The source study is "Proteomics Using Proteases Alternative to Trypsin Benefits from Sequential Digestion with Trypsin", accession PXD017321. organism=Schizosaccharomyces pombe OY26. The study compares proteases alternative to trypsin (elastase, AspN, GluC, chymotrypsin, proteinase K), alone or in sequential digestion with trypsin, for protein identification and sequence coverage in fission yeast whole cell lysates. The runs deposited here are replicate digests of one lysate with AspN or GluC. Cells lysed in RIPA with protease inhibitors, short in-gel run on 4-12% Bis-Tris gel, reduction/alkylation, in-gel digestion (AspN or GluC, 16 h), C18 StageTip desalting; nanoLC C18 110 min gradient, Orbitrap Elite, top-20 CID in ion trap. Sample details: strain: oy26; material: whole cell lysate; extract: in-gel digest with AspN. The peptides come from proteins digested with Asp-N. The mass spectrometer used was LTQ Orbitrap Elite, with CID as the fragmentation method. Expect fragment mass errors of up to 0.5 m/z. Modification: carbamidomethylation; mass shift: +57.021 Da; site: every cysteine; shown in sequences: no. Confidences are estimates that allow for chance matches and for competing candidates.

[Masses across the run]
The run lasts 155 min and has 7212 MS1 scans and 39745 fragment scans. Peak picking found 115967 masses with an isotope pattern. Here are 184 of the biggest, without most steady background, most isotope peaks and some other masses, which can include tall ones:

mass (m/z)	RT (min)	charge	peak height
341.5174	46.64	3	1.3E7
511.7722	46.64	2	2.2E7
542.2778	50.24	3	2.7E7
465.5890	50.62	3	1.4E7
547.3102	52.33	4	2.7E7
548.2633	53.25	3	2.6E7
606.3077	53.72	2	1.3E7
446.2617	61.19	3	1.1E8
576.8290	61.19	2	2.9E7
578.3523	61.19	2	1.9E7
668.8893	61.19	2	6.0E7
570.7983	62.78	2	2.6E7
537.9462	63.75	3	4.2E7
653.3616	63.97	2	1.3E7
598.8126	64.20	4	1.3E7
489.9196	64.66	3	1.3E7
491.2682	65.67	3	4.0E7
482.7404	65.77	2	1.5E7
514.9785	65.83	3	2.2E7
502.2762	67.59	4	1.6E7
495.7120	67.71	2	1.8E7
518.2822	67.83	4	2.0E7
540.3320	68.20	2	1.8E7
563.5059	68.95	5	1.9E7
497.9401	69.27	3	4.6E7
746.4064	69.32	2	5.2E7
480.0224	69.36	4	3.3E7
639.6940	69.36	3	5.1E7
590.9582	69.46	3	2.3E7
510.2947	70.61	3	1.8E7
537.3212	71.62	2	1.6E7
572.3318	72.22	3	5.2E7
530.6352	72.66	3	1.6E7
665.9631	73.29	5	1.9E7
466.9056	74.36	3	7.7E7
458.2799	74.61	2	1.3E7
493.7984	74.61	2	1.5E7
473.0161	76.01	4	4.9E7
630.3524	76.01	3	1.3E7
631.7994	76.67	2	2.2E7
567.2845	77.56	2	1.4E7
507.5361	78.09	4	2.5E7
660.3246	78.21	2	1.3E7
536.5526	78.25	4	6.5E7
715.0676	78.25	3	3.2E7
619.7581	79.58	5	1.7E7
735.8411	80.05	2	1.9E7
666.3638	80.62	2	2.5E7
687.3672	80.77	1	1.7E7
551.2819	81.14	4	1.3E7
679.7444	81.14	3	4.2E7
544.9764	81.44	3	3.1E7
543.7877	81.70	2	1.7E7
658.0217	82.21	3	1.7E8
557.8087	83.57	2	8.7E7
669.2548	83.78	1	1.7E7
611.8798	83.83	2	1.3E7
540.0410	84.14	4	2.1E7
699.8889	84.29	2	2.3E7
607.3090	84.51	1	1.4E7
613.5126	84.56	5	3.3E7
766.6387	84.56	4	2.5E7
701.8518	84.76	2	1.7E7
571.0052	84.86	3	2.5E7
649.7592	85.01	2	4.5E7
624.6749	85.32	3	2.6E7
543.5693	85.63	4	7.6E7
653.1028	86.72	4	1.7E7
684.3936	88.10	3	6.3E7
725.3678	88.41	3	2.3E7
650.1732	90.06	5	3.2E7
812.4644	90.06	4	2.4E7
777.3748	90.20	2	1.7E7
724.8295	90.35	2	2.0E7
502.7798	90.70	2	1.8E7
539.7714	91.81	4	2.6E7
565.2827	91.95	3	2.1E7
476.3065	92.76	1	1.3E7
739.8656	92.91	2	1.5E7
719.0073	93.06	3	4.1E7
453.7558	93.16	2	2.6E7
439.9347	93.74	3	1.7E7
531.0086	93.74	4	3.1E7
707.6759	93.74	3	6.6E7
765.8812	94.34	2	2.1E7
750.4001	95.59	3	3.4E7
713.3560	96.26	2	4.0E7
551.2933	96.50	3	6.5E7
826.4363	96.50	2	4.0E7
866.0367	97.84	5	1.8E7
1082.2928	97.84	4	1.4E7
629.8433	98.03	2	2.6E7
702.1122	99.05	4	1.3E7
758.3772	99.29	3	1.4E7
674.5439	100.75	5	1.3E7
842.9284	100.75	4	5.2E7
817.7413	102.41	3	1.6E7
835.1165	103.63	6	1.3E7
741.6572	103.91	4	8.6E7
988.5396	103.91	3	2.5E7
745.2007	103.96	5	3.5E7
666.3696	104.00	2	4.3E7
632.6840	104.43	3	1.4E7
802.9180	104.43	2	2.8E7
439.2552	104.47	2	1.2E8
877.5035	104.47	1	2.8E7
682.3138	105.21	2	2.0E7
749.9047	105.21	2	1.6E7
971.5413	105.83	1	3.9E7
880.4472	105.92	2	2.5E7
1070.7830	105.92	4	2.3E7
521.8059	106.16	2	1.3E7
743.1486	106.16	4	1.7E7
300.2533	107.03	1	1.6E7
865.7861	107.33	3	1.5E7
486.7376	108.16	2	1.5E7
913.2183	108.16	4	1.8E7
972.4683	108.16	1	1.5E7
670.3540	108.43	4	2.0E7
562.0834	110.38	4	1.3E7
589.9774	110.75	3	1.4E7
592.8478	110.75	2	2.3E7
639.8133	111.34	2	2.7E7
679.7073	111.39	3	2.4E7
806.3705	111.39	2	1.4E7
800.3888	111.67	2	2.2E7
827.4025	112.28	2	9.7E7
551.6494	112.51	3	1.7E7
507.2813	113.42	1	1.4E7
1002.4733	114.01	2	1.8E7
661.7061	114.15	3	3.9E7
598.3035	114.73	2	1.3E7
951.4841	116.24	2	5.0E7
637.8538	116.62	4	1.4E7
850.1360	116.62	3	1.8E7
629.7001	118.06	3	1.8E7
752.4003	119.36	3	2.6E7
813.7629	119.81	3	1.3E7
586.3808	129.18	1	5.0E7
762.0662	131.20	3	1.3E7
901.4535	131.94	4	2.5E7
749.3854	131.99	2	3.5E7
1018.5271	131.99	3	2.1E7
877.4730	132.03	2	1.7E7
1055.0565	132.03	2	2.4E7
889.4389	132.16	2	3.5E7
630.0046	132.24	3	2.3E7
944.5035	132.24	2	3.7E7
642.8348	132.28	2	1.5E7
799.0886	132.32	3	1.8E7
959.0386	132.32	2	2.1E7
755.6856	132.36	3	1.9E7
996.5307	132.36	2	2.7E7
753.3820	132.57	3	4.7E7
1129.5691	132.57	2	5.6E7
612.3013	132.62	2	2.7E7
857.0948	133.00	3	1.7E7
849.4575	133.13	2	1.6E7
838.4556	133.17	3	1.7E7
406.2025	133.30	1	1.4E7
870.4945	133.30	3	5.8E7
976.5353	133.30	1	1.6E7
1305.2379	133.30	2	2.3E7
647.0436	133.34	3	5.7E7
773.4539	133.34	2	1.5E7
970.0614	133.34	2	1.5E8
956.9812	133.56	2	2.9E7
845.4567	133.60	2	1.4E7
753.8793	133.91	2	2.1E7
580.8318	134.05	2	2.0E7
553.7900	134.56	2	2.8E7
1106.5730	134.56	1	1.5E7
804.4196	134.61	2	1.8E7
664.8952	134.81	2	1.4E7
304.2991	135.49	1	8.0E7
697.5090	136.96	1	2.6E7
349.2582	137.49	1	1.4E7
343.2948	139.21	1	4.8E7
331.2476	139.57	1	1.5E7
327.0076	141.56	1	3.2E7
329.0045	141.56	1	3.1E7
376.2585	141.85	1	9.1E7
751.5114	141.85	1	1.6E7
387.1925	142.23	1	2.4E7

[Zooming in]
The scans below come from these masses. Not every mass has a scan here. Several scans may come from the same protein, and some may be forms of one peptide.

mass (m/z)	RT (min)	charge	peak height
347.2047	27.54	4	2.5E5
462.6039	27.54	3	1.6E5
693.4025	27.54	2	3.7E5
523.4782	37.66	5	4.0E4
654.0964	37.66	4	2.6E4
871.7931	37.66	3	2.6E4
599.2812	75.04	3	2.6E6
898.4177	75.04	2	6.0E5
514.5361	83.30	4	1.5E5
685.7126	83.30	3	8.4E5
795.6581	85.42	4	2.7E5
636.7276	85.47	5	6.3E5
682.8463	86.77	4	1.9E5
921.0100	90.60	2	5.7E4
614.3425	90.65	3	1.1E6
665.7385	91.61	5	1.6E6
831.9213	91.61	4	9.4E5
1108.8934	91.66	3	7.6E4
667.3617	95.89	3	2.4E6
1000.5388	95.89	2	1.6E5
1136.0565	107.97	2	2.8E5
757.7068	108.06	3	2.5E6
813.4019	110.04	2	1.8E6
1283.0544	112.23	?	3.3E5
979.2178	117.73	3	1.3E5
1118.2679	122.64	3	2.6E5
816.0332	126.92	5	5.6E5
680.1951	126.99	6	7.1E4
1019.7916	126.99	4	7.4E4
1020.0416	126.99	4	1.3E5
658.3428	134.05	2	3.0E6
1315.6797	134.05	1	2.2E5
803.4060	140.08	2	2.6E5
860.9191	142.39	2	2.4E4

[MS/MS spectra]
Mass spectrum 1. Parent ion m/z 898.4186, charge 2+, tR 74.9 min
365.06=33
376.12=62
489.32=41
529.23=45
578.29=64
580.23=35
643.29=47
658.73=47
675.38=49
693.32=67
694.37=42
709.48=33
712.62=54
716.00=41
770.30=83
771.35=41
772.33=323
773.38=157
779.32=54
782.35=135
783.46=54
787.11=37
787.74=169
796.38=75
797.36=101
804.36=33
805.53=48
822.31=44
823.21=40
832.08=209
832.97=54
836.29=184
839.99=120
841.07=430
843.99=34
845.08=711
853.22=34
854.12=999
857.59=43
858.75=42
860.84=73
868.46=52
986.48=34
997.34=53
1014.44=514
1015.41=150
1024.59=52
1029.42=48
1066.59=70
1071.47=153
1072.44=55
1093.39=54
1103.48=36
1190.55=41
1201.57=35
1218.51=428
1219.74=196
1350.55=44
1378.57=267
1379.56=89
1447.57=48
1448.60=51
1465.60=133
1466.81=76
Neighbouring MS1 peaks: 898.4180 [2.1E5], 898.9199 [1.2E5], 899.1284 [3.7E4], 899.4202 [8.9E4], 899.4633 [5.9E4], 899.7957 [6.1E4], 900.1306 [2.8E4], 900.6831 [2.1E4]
Annotation: 578.29 y5, 782.35 y7, 1024.59 y9, 841.07 y14++, 529.23 b4, 643.29 b5, 772.33 b6, 1014.44 b8, 1071.47 b9, 1218.51 b10, 1378.57 b11, 1465.60 b12, 797.36 b13++, 854.12 b14++, 832.08 y14-H2O++, 868.46 b7-NH3, 997.34 b8-NH3, 1201.57 b10-NH3, 1447.57 b12-H2O, 1448.60 b12-NH3, 845.08 b14-H2O++, 986.48 a8, 1190.55 a10, 1350.55 a11, 773.38 b6 M+1, 783.46 y7 M+1, 1015.41 b8 M+1, 1072.44 b9 M+1, 1379.56 b11 M+1
Possible identities:
1. DQERNEIEGFCSKLA | confident, 99%

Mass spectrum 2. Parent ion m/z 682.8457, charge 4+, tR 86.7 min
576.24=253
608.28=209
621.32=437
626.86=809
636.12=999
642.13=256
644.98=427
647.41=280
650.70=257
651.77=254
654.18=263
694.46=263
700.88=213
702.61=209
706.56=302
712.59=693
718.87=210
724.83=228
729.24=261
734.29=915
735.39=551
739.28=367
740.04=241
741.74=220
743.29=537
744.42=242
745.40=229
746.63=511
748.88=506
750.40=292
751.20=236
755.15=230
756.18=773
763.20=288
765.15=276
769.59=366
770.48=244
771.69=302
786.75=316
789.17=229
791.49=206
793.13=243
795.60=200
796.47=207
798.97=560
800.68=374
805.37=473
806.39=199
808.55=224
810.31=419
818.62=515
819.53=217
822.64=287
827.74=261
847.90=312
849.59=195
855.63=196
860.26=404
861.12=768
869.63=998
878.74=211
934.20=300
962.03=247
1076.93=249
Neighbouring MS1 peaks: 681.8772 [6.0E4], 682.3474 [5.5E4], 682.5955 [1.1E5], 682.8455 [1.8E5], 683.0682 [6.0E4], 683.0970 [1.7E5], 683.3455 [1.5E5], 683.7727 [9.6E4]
Annotation: 576.24 y5, 647.41 y6, 734.29 y7, 805.37 y8, 818.62 b15++, 962.03 b17++, 735.39 y7 M+1, 806.39 y8 M+1
Possible identities:
1. DDLKLVEHQEVSNGATWASALQSTK at M+1 | probable, 85%

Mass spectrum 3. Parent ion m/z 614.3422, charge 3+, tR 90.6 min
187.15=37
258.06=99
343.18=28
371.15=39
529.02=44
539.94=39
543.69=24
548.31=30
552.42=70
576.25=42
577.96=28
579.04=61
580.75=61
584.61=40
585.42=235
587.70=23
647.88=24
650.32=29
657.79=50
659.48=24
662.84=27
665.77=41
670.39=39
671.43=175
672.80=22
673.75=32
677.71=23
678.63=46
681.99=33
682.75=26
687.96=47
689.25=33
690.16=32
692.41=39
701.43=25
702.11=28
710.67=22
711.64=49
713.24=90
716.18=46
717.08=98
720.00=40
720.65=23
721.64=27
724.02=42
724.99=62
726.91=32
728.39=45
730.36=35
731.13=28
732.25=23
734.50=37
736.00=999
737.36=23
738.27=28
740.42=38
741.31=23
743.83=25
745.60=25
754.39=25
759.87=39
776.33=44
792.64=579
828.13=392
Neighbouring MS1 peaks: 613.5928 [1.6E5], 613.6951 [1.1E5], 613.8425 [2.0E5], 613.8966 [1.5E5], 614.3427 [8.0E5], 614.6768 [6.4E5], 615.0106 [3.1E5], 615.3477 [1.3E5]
Annotation: 736.00 y14++, 792.64 y15++, 828.13 y16++, 258.06 b3, 371.15 b4, 671.43 y13++ or y6-H2O
Possible identities:
1. DAAIENAALIGITVRKDA | probable, 90%

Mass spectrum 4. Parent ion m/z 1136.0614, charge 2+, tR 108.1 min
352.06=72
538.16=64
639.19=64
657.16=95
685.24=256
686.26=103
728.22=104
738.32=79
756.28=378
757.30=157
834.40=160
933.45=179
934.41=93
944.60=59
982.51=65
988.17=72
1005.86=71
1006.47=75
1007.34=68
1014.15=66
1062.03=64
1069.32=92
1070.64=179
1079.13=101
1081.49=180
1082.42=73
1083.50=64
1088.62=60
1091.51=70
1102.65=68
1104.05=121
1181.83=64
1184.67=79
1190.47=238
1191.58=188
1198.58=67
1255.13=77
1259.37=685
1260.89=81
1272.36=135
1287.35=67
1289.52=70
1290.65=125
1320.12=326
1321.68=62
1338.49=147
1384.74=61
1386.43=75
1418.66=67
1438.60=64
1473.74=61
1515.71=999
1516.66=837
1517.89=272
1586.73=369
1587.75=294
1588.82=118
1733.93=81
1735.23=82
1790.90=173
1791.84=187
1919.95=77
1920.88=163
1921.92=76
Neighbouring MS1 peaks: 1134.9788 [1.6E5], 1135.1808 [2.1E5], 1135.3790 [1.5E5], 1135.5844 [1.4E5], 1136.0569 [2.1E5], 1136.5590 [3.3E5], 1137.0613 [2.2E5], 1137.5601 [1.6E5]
Annotation: 834.40 y8, 933.45 y9, 1190.47 y11, 1289.52 y12, 1418.66 y13, 1515.71 y14, 1586.73 y15, 1733.93 y16, 1790.90 y17, 1919.95 y18, 352.06 b3, 538.16 b5, 685.24 b6, 756.28 b7, 982.51 b9, 1081.49 b10, 1338.49 b12, 1070.64 b20++, 1102.65 y10-NH3, 738.32 b7-H2O, 657.16 a6, 728.22 a7, 686.26 b6 M+1, 757.30 b7 M+1, 934.41 y9 M+1, 1082.42 b10 M+1, 1191.58 y11 M+1, 1516.66 y14 M+1, 1587.75 y15 M+1, 1791.84 y17 M+1
Possible identities:
1. DHVEGFAPEVAWVTRAGTSEL | confident, 99%

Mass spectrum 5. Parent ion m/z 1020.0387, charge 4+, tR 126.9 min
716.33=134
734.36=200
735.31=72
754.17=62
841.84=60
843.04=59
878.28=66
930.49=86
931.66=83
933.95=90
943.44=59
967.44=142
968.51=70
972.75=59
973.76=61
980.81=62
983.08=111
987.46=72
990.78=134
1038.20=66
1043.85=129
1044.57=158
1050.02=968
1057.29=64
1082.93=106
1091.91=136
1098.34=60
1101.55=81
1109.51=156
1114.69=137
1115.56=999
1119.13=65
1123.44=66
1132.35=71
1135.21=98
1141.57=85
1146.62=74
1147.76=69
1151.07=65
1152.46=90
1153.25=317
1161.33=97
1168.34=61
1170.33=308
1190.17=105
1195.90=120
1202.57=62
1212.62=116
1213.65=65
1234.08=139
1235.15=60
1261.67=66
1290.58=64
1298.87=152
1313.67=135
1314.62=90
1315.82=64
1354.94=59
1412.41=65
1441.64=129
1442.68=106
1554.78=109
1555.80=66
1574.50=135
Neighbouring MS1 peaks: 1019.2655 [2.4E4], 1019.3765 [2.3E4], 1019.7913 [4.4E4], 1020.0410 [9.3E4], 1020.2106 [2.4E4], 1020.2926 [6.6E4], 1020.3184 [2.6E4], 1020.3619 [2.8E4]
Annotation: 967.44 y8, 1212.62 y10, 1313.67 y11, 1442.68 y12, 1141.57 y20++, 1170.33 y21++, 1234.08 y22++, 1298.87 y23++, 1412.41 y25++, 1574.50 y28++, 1050.02 y28+++, 1115.56 y30+++, 1195.90 y32+++, 734.36 b6, 930.49 b8, 1261.67 b23++, 1135.21 b30+++, 1161.33 y21-H2O++, 716.33 b6-H2O, 1082.93 y29+++ or y19-H2O++, 1091.91 y19++ or b29+++, 1153.25 y31+++ or b21-H2O++, 735.31 b6 M+1, 968.51 y8 M+1, 1213.65 y10 M+1, 1314.62 y11 M+1
Possible identities:
1. DTFEKIPVPLNNLEKGVSDLLAKIQ(deam)TNMYETAKAER | unlikely, 30%
2. DTFEKIPVPLNNLEKGVSDLLAKIQTN(deam)MYETAKAER | unlikely, 25%
3. DTFEKIPVPLNN(deam)LEKGVSDLLAKIQTNMYETAKAER | unlikely, 5%
4. DTFEKIPVPLNNLEKGVSDLLAKIQTNMYETAKAER at M+1 | unlikely, 5%

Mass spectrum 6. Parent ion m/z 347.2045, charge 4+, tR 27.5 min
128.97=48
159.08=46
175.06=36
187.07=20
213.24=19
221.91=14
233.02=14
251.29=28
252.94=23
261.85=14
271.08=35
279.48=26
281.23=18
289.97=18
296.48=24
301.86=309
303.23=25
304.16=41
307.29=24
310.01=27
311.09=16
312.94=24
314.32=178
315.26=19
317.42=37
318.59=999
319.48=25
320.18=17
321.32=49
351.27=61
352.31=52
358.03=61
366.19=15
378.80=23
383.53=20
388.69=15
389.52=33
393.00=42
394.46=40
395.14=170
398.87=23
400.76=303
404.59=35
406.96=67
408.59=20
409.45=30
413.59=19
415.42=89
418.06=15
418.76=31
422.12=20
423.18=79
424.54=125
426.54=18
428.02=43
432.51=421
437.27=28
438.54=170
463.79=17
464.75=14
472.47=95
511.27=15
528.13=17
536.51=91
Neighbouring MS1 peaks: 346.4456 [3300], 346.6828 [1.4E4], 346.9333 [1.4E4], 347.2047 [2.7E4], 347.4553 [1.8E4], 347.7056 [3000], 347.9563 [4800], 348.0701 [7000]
Annotation: 175.06 y1, 301.86 y5++, 415.42 y7++, 472.47 y8++, 536.51 y9++, 400.76 y10+++, 424.54 y11+++, 314.32 y2-NH3, 159.08 a2
Possible identities:
1. DAKKNQVTAVRR | confident, 99%

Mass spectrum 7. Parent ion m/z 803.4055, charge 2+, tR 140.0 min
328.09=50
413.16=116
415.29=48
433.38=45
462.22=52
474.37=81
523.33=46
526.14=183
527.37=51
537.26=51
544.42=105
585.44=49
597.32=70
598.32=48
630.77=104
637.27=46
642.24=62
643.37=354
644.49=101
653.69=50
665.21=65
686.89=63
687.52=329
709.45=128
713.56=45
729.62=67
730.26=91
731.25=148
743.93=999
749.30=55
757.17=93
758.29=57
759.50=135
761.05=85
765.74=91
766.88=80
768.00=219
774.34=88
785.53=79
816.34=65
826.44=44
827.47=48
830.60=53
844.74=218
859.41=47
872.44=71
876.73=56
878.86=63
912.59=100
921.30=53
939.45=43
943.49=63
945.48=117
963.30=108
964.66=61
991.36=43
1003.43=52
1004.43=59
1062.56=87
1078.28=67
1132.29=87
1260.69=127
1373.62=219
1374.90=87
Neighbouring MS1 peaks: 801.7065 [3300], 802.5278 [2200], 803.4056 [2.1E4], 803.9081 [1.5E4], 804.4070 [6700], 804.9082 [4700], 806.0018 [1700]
Annotation: 474.37 y4, 963.30 y8, 1062.56 y9, 544.42 b5, 643.37 b6, 730.26 b7, 1003.43 b9, 1132.29 b10, 1260.69 b11, 1373.62 b12, 585.44 y5-H2O, 859.41 y7-NH3, 945.48 y8-H2O, 413.16 b4-H2O, 526.14 b5-H2O, 872.44 b8-H2O, 644.49 b6 M+1
Possible identities:
1. (ac)-SVDSLVSCLEQLIT | confident, 99%

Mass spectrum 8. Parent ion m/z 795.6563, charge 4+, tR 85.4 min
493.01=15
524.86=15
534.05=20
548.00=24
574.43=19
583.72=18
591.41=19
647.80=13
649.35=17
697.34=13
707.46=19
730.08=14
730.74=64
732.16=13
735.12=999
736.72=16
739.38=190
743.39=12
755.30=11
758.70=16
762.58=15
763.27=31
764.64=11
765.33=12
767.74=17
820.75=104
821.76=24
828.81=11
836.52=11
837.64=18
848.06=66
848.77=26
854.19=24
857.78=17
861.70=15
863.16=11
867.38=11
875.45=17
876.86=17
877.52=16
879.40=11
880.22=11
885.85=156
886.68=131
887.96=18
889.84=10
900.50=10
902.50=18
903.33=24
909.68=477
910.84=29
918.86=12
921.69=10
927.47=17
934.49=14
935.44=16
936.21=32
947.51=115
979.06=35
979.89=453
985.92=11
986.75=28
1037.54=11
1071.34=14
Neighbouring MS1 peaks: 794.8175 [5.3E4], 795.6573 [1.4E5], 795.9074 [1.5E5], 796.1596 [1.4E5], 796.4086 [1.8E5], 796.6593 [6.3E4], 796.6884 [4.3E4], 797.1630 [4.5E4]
Annotation: 739.38 y11++, 820.75 y12++, 848.06 y20+++, 885.85 y13++ or y21+++
Possible identities:
1. DEPIAIRPTSETVMYPYYAKWIRSHR | probable, 95%

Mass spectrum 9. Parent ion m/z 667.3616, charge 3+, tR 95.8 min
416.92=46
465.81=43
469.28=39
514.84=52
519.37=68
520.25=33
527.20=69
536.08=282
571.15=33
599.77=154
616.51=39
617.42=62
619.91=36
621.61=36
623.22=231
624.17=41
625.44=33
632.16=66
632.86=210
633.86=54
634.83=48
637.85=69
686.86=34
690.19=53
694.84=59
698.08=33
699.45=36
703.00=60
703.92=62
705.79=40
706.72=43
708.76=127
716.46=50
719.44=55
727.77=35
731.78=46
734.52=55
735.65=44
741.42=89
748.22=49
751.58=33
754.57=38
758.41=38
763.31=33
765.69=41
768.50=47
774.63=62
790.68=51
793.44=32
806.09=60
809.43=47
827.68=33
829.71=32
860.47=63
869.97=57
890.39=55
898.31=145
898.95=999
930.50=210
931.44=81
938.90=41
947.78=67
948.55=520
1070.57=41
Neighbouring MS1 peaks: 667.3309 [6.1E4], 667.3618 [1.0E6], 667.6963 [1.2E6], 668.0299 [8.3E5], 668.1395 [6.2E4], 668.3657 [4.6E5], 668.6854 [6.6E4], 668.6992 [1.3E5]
Annotation: 519.37 y5, 860.47 y8, 1070.57 y10, 536.08 y10++, 734.52 b6, 930.50 b8, 741.42 b13++, 898.95 b16++, 599.77 b16+++, 623.22 y17-H2O+++, 931.44 b8 M+1
Possible identities:
1. DTFEKIPVPLNNLEKGVS | confident, 99%

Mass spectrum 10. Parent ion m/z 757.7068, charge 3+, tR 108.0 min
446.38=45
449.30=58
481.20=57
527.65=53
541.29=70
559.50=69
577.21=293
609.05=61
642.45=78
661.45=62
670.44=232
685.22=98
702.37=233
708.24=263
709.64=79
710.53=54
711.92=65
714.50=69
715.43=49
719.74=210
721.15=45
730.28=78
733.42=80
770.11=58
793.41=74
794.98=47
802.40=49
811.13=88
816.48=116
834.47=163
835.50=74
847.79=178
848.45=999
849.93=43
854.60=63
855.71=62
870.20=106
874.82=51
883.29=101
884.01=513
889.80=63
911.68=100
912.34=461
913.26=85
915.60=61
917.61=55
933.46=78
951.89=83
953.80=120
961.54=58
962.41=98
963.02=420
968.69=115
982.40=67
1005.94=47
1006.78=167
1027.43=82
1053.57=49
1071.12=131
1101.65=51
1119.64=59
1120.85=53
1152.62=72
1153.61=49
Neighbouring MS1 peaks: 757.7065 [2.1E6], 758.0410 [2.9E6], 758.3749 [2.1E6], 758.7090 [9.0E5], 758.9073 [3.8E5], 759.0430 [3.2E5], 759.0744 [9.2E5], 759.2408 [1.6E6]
Same neutral mass as scan 4, in a different charge state and at about the same time. The peaks in common include that scan's b6, b9, y8 and y9.
Annotation: 449.30 y4, 577.21 y6, 733.42 y7, 834.47 y8, 933.46 y9, 1119.64 y10, 481.20 b4, 685.22 b6, 982.40 b9, 541.29 b10++, 1152.62 b11, 847.79 b15++, 883.29 b16++, 912.34 b17++, 962.41 b18++, 1005.94 b19++, 816.48 y8-H2O, 719.74 b13++ or y20+++, 835.50 y8 M+1, 1153.61 b11 M+1
Possible identities:
1. DHVEGFAPEVAWVTRAGTSEL | confident, 99%

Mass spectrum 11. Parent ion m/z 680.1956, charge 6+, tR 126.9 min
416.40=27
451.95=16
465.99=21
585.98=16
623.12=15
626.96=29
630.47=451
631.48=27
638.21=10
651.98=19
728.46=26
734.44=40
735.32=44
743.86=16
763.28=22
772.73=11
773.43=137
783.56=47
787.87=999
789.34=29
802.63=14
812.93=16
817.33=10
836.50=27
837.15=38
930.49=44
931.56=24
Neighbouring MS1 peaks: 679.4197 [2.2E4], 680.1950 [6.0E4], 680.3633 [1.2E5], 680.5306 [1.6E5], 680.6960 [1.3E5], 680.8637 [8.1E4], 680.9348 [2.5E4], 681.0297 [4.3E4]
Annotation: 734.44 b6, 416.40 b7++, 930.49 b8, 465.99 b8++, 931.56 b8 M+1
Possible identities:
1. DTFEKIPVPLNNLEKGVSDLLAKIQTNMYETAKAER | possible, 60%

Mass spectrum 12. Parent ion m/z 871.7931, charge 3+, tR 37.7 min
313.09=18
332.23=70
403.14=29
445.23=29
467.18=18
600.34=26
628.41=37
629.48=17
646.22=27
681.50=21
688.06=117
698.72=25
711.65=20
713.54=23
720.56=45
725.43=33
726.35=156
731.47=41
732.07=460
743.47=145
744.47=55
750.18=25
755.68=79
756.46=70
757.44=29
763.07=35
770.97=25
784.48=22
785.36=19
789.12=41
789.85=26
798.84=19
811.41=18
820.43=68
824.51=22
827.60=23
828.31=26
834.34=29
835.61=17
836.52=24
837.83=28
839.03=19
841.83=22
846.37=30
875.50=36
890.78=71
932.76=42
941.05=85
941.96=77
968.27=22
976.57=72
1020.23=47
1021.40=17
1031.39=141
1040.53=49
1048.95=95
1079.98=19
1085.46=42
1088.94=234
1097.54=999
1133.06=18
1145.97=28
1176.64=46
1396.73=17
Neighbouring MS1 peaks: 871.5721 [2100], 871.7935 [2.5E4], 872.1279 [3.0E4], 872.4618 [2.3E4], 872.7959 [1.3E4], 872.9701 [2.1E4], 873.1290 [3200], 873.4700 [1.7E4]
Annotation: 445.23 y4, 1396.73 y13, 763.07 y14++, 890.78 y17++, 941.05 y18++, 1020.23 y20++, 1048.95 y21++, 1097.54 y22++, 732.07 y22+++, 834.34 b9, 1088.94 y22-NH3++, 403.14 b4-H2O
Possible identities:
1. DFSAPGSATAPSKPAAQKKKAEPSKN | probable, 90%

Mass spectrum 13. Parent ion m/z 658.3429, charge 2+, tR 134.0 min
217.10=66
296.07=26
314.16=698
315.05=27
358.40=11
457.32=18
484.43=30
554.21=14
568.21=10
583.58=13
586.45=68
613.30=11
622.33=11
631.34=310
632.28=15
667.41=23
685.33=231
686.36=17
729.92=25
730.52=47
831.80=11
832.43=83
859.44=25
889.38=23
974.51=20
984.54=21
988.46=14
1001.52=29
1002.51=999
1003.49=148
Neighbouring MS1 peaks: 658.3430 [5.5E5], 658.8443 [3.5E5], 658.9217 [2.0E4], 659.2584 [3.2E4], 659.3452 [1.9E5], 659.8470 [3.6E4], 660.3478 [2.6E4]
Annotation: 217.10 y2, 314.16 y3, 484.43 y5, 631.34 y6, 730.52 y7, 859.44 y8, 586.45 b5, 685.33 b6, 832.43 b7, 889.38 b8, 1002.51 b9, 296.07 y3-H2O, 613.30 y6-H2O, 667.41 b6-H2O, 984.54 b9-H2O, 632.28 y6 M+1, 686.36 b6 M+1, 1003.49 b9 M+1
Possible identities:
1. DLVEEVFGIPPT | confident, 99%

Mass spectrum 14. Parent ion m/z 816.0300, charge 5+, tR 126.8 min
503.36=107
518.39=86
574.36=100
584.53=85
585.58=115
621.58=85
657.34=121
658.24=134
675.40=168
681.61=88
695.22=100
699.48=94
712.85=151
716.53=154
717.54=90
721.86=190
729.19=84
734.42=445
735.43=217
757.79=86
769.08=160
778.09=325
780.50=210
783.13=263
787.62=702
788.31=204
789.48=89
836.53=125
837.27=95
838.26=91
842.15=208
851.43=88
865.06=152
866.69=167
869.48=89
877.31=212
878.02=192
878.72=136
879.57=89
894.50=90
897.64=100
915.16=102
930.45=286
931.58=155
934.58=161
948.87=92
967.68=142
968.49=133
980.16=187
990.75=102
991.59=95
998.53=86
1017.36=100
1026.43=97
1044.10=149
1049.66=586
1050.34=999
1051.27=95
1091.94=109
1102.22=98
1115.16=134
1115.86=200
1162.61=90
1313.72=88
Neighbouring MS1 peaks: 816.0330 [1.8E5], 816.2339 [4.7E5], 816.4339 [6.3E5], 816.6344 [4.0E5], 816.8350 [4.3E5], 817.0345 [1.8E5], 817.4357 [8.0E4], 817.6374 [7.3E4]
Annotation: 503.36 y4, 574.36 y5, 675.40 y6, 967.68 y8, 1313.72 y11, 778.09 y13++, 734.42 b6, 930.45 b8, 657.34 y6-H2O or y11++, 1091.94 y19++ or b29+++, 735.43 b6 M+1, 931.58 b8 M+1
Possible identities:
1. DTFEKIPVPLNNLEKGVSDLLAKIQTNMYETAKAER | probable, 90%

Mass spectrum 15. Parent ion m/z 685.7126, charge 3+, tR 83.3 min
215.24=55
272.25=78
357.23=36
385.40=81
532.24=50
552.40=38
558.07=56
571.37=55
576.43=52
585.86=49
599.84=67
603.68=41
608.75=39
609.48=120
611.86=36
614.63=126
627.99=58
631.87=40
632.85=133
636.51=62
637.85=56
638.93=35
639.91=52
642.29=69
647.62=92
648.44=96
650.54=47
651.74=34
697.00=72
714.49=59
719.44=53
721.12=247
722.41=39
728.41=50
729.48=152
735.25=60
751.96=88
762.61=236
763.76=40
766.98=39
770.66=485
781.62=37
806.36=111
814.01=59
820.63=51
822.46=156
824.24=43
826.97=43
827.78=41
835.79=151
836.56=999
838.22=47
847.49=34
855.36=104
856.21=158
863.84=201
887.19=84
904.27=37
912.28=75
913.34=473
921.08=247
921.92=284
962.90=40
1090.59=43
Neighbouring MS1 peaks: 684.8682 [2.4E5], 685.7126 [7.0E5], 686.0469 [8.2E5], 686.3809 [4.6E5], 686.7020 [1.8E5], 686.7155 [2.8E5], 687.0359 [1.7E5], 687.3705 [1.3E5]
Annotation: 781.62 y7, 762.61 y14++, 835.79 y15++, 921.08 y17++, 614.63 y17+++, 647.62 y18+++, 215.24 b2, 272.25 b3, 385.40 b4, 532.24 b5, 637.85 b12++, 863.84 b16++, 913.34 b17++
Possible identities:
1. DVGIFSVNKENASKVHVVL | confident, 99%

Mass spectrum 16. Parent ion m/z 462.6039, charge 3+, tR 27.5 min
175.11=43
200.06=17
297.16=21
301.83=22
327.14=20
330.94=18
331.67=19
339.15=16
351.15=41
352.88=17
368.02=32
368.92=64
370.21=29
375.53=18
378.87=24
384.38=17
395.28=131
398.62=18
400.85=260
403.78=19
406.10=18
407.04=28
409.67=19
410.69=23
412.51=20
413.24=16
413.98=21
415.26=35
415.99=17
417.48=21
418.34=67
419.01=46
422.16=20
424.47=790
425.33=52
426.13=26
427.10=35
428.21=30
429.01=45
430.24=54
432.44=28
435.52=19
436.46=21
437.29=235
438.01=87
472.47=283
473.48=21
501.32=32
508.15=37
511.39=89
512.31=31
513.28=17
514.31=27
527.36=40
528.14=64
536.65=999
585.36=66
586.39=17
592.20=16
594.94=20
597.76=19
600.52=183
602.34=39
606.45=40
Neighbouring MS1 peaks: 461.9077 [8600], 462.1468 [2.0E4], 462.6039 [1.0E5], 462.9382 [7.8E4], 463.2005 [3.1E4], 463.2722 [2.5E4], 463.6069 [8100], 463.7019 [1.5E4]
Same neutral mass as scan 6, at another charge and at about the same time. Shared peaks include scan 6's y1, y8++, y9++, y10+++ and y11+++.
Annotation: 175.11 y1, 430.24 y3, 501.32 y4, 602.34 y5, 472.47 y8++, 536.65 y9++, 600.52 y10++, 400.85 y10+++, 424.47 y11+++
Possible identities:
1. DAKKNQVTAVRR | confident, 99%

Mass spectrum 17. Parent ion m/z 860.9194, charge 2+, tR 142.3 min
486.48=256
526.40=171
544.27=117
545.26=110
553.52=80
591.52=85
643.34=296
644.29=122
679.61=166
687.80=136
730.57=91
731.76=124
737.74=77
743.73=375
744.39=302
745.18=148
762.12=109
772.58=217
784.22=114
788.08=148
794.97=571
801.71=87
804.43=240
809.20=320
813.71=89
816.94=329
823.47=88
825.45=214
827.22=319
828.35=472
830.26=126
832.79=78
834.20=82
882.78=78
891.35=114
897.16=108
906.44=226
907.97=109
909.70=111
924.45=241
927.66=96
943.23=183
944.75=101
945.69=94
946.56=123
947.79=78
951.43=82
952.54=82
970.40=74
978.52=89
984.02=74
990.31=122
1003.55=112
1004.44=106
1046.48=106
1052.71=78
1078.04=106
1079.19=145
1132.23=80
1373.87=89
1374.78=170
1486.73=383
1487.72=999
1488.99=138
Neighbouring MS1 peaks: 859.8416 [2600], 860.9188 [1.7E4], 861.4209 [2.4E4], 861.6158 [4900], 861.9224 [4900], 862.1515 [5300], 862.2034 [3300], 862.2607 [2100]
Compared with scan 7, this peptide measures about 115.03 Da heavier. Shared peaks include that scan's b5, b6 and b9.
Annotation: 544.27 b5, 643.34 b6, 1003.55 b9, 1486.73 b13, 644.29 b6 M+1
Possible identities:
1. (ac)-SVDSLVSCLEQLITD | probable, 90%

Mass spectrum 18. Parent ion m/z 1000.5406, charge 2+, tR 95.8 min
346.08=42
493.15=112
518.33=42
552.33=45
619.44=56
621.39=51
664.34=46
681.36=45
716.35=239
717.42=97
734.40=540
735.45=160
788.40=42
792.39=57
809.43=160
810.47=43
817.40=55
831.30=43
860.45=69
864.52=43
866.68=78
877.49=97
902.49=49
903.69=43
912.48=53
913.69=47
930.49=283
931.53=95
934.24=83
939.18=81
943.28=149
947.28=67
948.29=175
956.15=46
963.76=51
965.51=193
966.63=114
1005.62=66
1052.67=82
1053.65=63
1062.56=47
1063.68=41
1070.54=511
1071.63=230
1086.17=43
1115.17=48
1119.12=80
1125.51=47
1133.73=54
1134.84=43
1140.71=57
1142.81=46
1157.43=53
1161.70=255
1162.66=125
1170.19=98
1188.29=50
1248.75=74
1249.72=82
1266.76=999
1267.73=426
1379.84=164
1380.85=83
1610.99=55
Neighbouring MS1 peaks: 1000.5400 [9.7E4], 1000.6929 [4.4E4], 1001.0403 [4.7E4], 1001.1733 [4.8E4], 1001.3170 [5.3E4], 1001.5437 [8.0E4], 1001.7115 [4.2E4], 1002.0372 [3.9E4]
Same neutral mass as scan 9, at another charge and at about the same time. Recurring here: that scan's b6, b8, y8 and y10.
Annotation: 860.45 y8, 1070.54 y10, 1266.76 y12, 1379.84 y13, 943.28 y17++, 493.15 b4, 621.39 b5, 734.40 b6, 831.30 b7, 930.49 b8, 1140.71 b10, 1610.99 b14, 948.29 b17++, 1052.67 y10-H2O, 1248.75 y12-H2O, 1249.72 y12-NH3, 681.36 y13-H2O++, 934.24 y17-H2O++, 346.08 b3-H2O, 716.35 b6-H2O, 912.48 b8-H2O, 939.18 b17-H2O++, 902.49 a8, 735.45 b6 M+1, 931.53 b8 M+1, 1071.63 y10 M+1, 1267.73 y12 M+1, 1380.85 y13 M+1
Possible identities:
1. DTFEKIPVPLNNLEKGVS | confident, 99%

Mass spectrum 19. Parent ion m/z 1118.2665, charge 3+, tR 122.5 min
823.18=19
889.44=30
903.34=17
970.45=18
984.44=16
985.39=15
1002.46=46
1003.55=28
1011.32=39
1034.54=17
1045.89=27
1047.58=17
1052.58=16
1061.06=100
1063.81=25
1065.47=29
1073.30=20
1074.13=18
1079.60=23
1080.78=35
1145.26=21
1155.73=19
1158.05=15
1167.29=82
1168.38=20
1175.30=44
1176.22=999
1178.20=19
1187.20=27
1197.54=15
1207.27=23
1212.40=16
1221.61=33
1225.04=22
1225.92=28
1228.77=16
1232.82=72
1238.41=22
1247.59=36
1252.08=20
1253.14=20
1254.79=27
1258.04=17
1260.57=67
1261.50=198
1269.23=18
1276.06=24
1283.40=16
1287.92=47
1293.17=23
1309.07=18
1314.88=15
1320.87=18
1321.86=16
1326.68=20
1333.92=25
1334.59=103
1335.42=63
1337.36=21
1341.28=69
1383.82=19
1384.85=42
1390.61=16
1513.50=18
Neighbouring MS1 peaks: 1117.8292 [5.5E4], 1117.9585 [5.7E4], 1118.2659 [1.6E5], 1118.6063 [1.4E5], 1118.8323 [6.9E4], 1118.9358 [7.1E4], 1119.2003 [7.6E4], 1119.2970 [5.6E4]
Annotation: 1334.59 y25++, 889.44 b8, 1002.46 b9, 1003.55 b9 M+1
Possible identities:
1. DLVEEVFGIPPTDVGIFSVNKENASKVHVVL at M+1 | unlikely, 30%
2. DLVEEVFGIPPTDVGIFSVNKEN(deam)ASKVHVVL | unlikely, 15%
3. DLVEEVFGIPPTDVGIFSVN(deam)KENASKVHVVL | unlikely, 15%

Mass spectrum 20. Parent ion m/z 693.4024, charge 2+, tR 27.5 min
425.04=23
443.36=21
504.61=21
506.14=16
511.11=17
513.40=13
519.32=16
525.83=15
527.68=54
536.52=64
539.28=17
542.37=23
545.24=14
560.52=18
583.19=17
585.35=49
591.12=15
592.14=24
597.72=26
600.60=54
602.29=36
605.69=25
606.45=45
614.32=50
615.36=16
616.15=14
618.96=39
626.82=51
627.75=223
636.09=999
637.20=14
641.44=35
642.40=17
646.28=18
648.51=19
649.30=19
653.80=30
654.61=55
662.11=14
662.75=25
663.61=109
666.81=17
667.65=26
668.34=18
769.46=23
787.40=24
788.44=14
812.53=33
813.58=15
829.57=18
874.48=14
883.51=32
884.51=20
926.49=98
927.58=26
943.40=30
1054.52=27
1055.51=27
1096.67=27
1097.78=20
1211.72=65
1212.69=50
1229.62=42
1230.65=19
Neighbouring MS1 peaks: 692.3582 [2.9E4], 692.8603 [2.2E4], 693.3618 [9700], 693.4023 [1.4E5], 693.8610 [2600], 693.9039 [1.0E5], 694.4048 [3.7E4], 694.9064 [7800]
Annotation: 602.29 y5, 943.40 y8, 636.09 y11++, 1211.72 b11, 585.35 y5-NH3, 812.53 y7-NH3, 926.49 y8-NH3, 1054.52 y9-NH3, 813.58 y7-NH3 M+1, 927.58 y8-NH3 M+1, 1212.69 b11 M+1
Possible identities:
1. DAKKNQVTAVRR | confident, 99%

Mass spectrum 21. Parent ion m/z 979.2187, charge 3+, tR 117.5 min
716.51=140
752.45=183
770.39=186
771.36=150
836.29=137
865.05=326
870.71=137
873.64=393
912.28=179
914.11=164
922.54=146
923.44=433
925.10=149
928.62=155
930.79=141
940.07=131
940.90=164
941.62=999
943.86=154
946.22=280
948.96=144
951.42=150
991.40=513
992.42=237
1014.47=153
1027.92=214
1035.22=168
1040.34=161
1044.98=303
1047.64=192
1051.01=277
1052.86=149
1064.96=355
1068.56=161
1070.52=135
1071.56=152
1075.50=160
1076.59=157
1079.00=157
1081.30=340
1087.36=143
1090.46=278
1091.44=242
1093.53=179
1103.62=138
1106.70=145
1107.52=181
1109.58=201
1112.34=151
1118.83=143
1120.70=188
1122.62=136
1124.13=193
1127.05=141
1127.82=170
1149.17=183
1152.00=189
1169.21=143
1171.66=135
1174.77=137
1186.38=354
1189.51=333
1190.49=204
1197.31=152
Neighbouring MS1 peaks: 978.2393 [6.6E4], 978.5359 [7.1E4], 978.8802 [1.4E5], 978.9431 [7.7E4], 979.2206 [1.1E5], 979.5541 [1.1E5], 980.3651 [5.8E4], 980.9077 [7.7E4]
Annotation: 991.40 y9, 1090.46 y10, 1189.51 y11, 770.39 b7, 716.51 b14++, 873.64 b17++, 923.44 b18++, 1186.38 b23++, 752.45 y14++ or b7-H2O, 992.42 y9 M+1, 1091.44 y10 M+1, 1190.49 y11 M+1
Possible identities:
1. DDKGLKLPPAIALVQSVVVPCGITNKTT at M+1 | probable, 90%

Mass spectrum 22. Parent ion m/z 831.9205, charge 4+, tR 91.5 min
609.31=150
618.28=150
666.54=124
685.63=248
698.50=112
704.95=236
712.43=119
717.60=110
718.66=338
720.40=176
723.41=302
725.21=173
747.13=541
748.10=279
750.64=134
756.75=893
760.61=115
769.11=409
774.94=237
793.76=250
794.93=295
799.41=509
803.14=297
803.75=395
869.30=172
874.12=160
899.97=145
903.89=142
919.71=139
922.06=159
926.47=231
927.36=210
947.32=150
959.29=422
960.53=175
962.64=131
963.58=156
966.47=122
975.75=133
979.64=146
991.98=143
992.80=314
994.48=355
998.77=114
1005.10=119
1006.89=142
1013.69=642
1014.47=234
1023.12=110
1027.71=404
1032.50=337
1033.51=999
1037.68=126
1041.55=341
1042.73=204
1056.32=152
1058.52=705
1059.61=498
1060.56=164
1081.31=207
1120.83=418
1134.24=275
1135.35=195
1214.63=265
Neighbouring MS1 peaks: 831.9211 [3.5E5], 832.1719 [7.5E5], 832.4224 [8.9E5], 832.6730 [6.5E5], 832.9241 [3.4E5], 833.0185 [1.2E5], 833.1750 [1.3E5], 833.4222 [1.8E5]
Annotation: 1058.52 y9, 1214.63 y11, 963.58 y16++, 720.40 b6, 769.11 b13++, 926.47 b15++, 991.98 b16++, 1056.32 b17++, 723.41 b18+++, 1134.24 b19++, 756.75 b19+++, 959.29 b24+++, 1013.69 b25+++, 799.41 b7-H2O, 1059.61 y9 M+1
Possible identities:
1. DLRAYTPGYKFSHWEMKGVPLRLEYGPN | confident, 99%

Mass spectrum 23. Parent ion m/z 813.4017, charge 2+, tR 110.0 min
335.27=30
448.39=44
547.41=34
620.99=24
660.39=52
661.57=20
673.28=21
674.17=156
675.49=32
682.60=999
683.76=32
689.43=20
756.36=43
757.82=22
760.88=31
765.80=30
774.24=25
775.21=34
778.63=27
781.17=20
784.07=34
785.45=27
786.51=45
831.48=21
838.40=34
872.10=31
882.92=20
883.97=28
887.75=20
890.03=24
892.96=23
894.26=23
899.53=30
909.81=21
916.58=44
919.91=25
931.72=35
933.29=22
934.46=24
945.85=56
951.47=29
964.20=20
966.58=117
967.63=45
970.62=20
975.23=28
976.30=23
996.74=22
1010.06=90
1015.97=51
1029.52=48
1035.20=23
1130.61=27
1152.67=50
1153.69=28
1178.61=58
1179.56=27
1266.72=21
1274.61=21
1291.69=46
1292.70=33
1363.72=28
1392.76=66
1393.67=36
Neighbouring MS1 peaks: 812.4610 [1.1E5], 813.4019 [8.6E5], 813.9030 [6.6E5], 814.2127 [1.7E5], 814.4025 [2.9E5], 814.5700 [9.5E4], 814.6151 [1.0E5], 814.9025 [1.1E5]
Annotation: 335.27 y3, 448.39 y4, 547.41 y5, 675.49 y6, 966.58 y8, 1152.67 y9, 1266.72 y10, 1363.72 y11, 682.60 y11++, 660.39 b5, 951.47 b7, 1178.61 b9, 1291.69 b10, 1392.76 b11, 785.45 y7-H2O, 786.51 y7-NH3, 934.46 b7-NH3, 1274.61 b10-NH3, 661.57 b5 M+1, 967.63 y8 M+1, 1153.69 y9 M+1, 1179.56 b9 M+1, 1292.70 b10 M+1, 1393.67 b11 M+1
Possible identities:
1. DFPNWYQQVLTKS | confident, 99%

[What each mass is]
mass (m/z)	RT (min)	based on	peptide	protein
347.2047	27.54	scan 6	DAKKNQVTAVRR	prs1
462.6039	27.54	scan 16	DAKKNQVTAVRR	prs1
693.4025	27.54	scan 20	DAKKNQVTAVRR	prs1
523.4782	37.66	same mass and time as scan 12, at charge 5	DFSAPGSATAPSKPAAQKKKAEPSKN	prs1
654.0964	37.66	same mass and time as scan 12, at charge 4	DFSAPGSATAPSKPAAQKKKAEPSKN	prs1
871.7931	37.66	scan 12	DFSAPGSATAPSKPAAQKKKAEPSKN	prs1
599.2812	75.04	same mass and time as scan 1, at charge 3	DQERNEIEGFCSKLA	prs1
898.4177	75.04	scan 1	DQERNEIEGFCSKLA	prs1
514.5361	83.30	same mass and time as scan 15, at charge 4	DVGIFSVNKENASKVHVVL	prs1
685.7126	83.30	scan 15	DVGIFSVNKENASKVHVVL	prs1
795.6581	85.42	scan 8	DEPIAIRPTSETVMYPYYAKWIRSHR	prs1
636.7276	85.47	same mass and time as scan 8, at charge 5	DEPIAIRPTSETVMYPYYAKWIRSHR	prs1
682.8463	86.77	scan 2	DDLKLVEHQEVSNGATWASALQSTK at M+1	prs1
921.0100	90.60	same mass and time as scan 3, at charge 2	DAAIENAALIGITVRKDA	prs1
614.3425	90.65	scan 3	DAAIENAALIGITVRKDA	prs1
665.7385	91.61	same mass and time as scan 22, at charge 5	DLRAYTPGYKFSHWEMKGVPLRLEYGPN	prs1
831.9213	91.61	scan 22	DLRAYTPGYKFSHWEMKGVPLRLEYGPN	prs1
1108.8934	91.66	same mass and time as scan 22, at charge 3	DLRAYTPGYKFSHWEMKGVPLRLEYGPN	prs1
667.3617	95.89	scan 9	DTFEKIPVPLNNLEKGVS	prs1
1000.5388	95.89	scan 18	DTFEKIPVPLNNLEKGVS	prs1
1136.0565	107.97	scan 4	DHVEGFAPEVAWVTRAGTSEL	prs1
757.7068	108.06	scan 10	DHVEGFAPEVAWVTRAGTSEL	prs1
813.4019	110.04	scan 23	DFPNWYQQVLTKS	prs1
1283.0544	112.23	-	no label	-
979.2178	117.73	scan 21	DDKGLKLPPAIALVQSVVVPCGITNKTT at M+1	prs1
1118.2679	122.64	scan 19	DLVEEVFGIPPTDVGIFSVNKENASKVHVVL at M+1 (only a guess)	prs1, if the peptide is right
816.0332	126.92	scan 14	DTFEKIPVPLNNLEKGVSDLLAKIQTNMYETAKAER	prs1
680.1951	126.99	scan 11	DTFEKIPVPLNNLEKGVSDLLAKIQTNMYETAKAER (uncertain)	prs1, if the peptide is right
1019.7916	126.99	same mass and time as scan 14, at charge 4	DTFEKIPVPLNNLEKGVSDLLAKIQTNMYETAKAER	prs1
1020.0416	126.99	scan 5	DTFEKIPVPLNNLEKGVSDLLAKIQ(deam)TNMYETAKAER (only a guess)	prs1, if the peptide is right
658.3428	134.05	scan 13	DLVEEVFGIPPT	prs1
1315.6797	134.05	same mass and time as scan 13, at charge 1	DLVEEVFGIPPT	prs1
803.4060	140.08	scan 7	(ac)-SVDSLVSCLEQLIT	prs1
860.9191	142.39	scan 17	(ac)-SVDSLVSCLEQLITD	prs1

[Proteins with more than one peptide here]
- Scans 1, 2, 3, 4, 6, 7, 8, 9, 10, 12, 13, 14, 15, 16, 17, 18, 20, 21, 22 and 23: 16 peptides of Putative proline--tRNA ligase C19C7.06 (prs1, O60155). These scans cover residues 2-40, 96-126, 170-226, 283-329, 486-528 and 541-616 of its 716 residues. Scans 5, 11 and 19 may belong here too.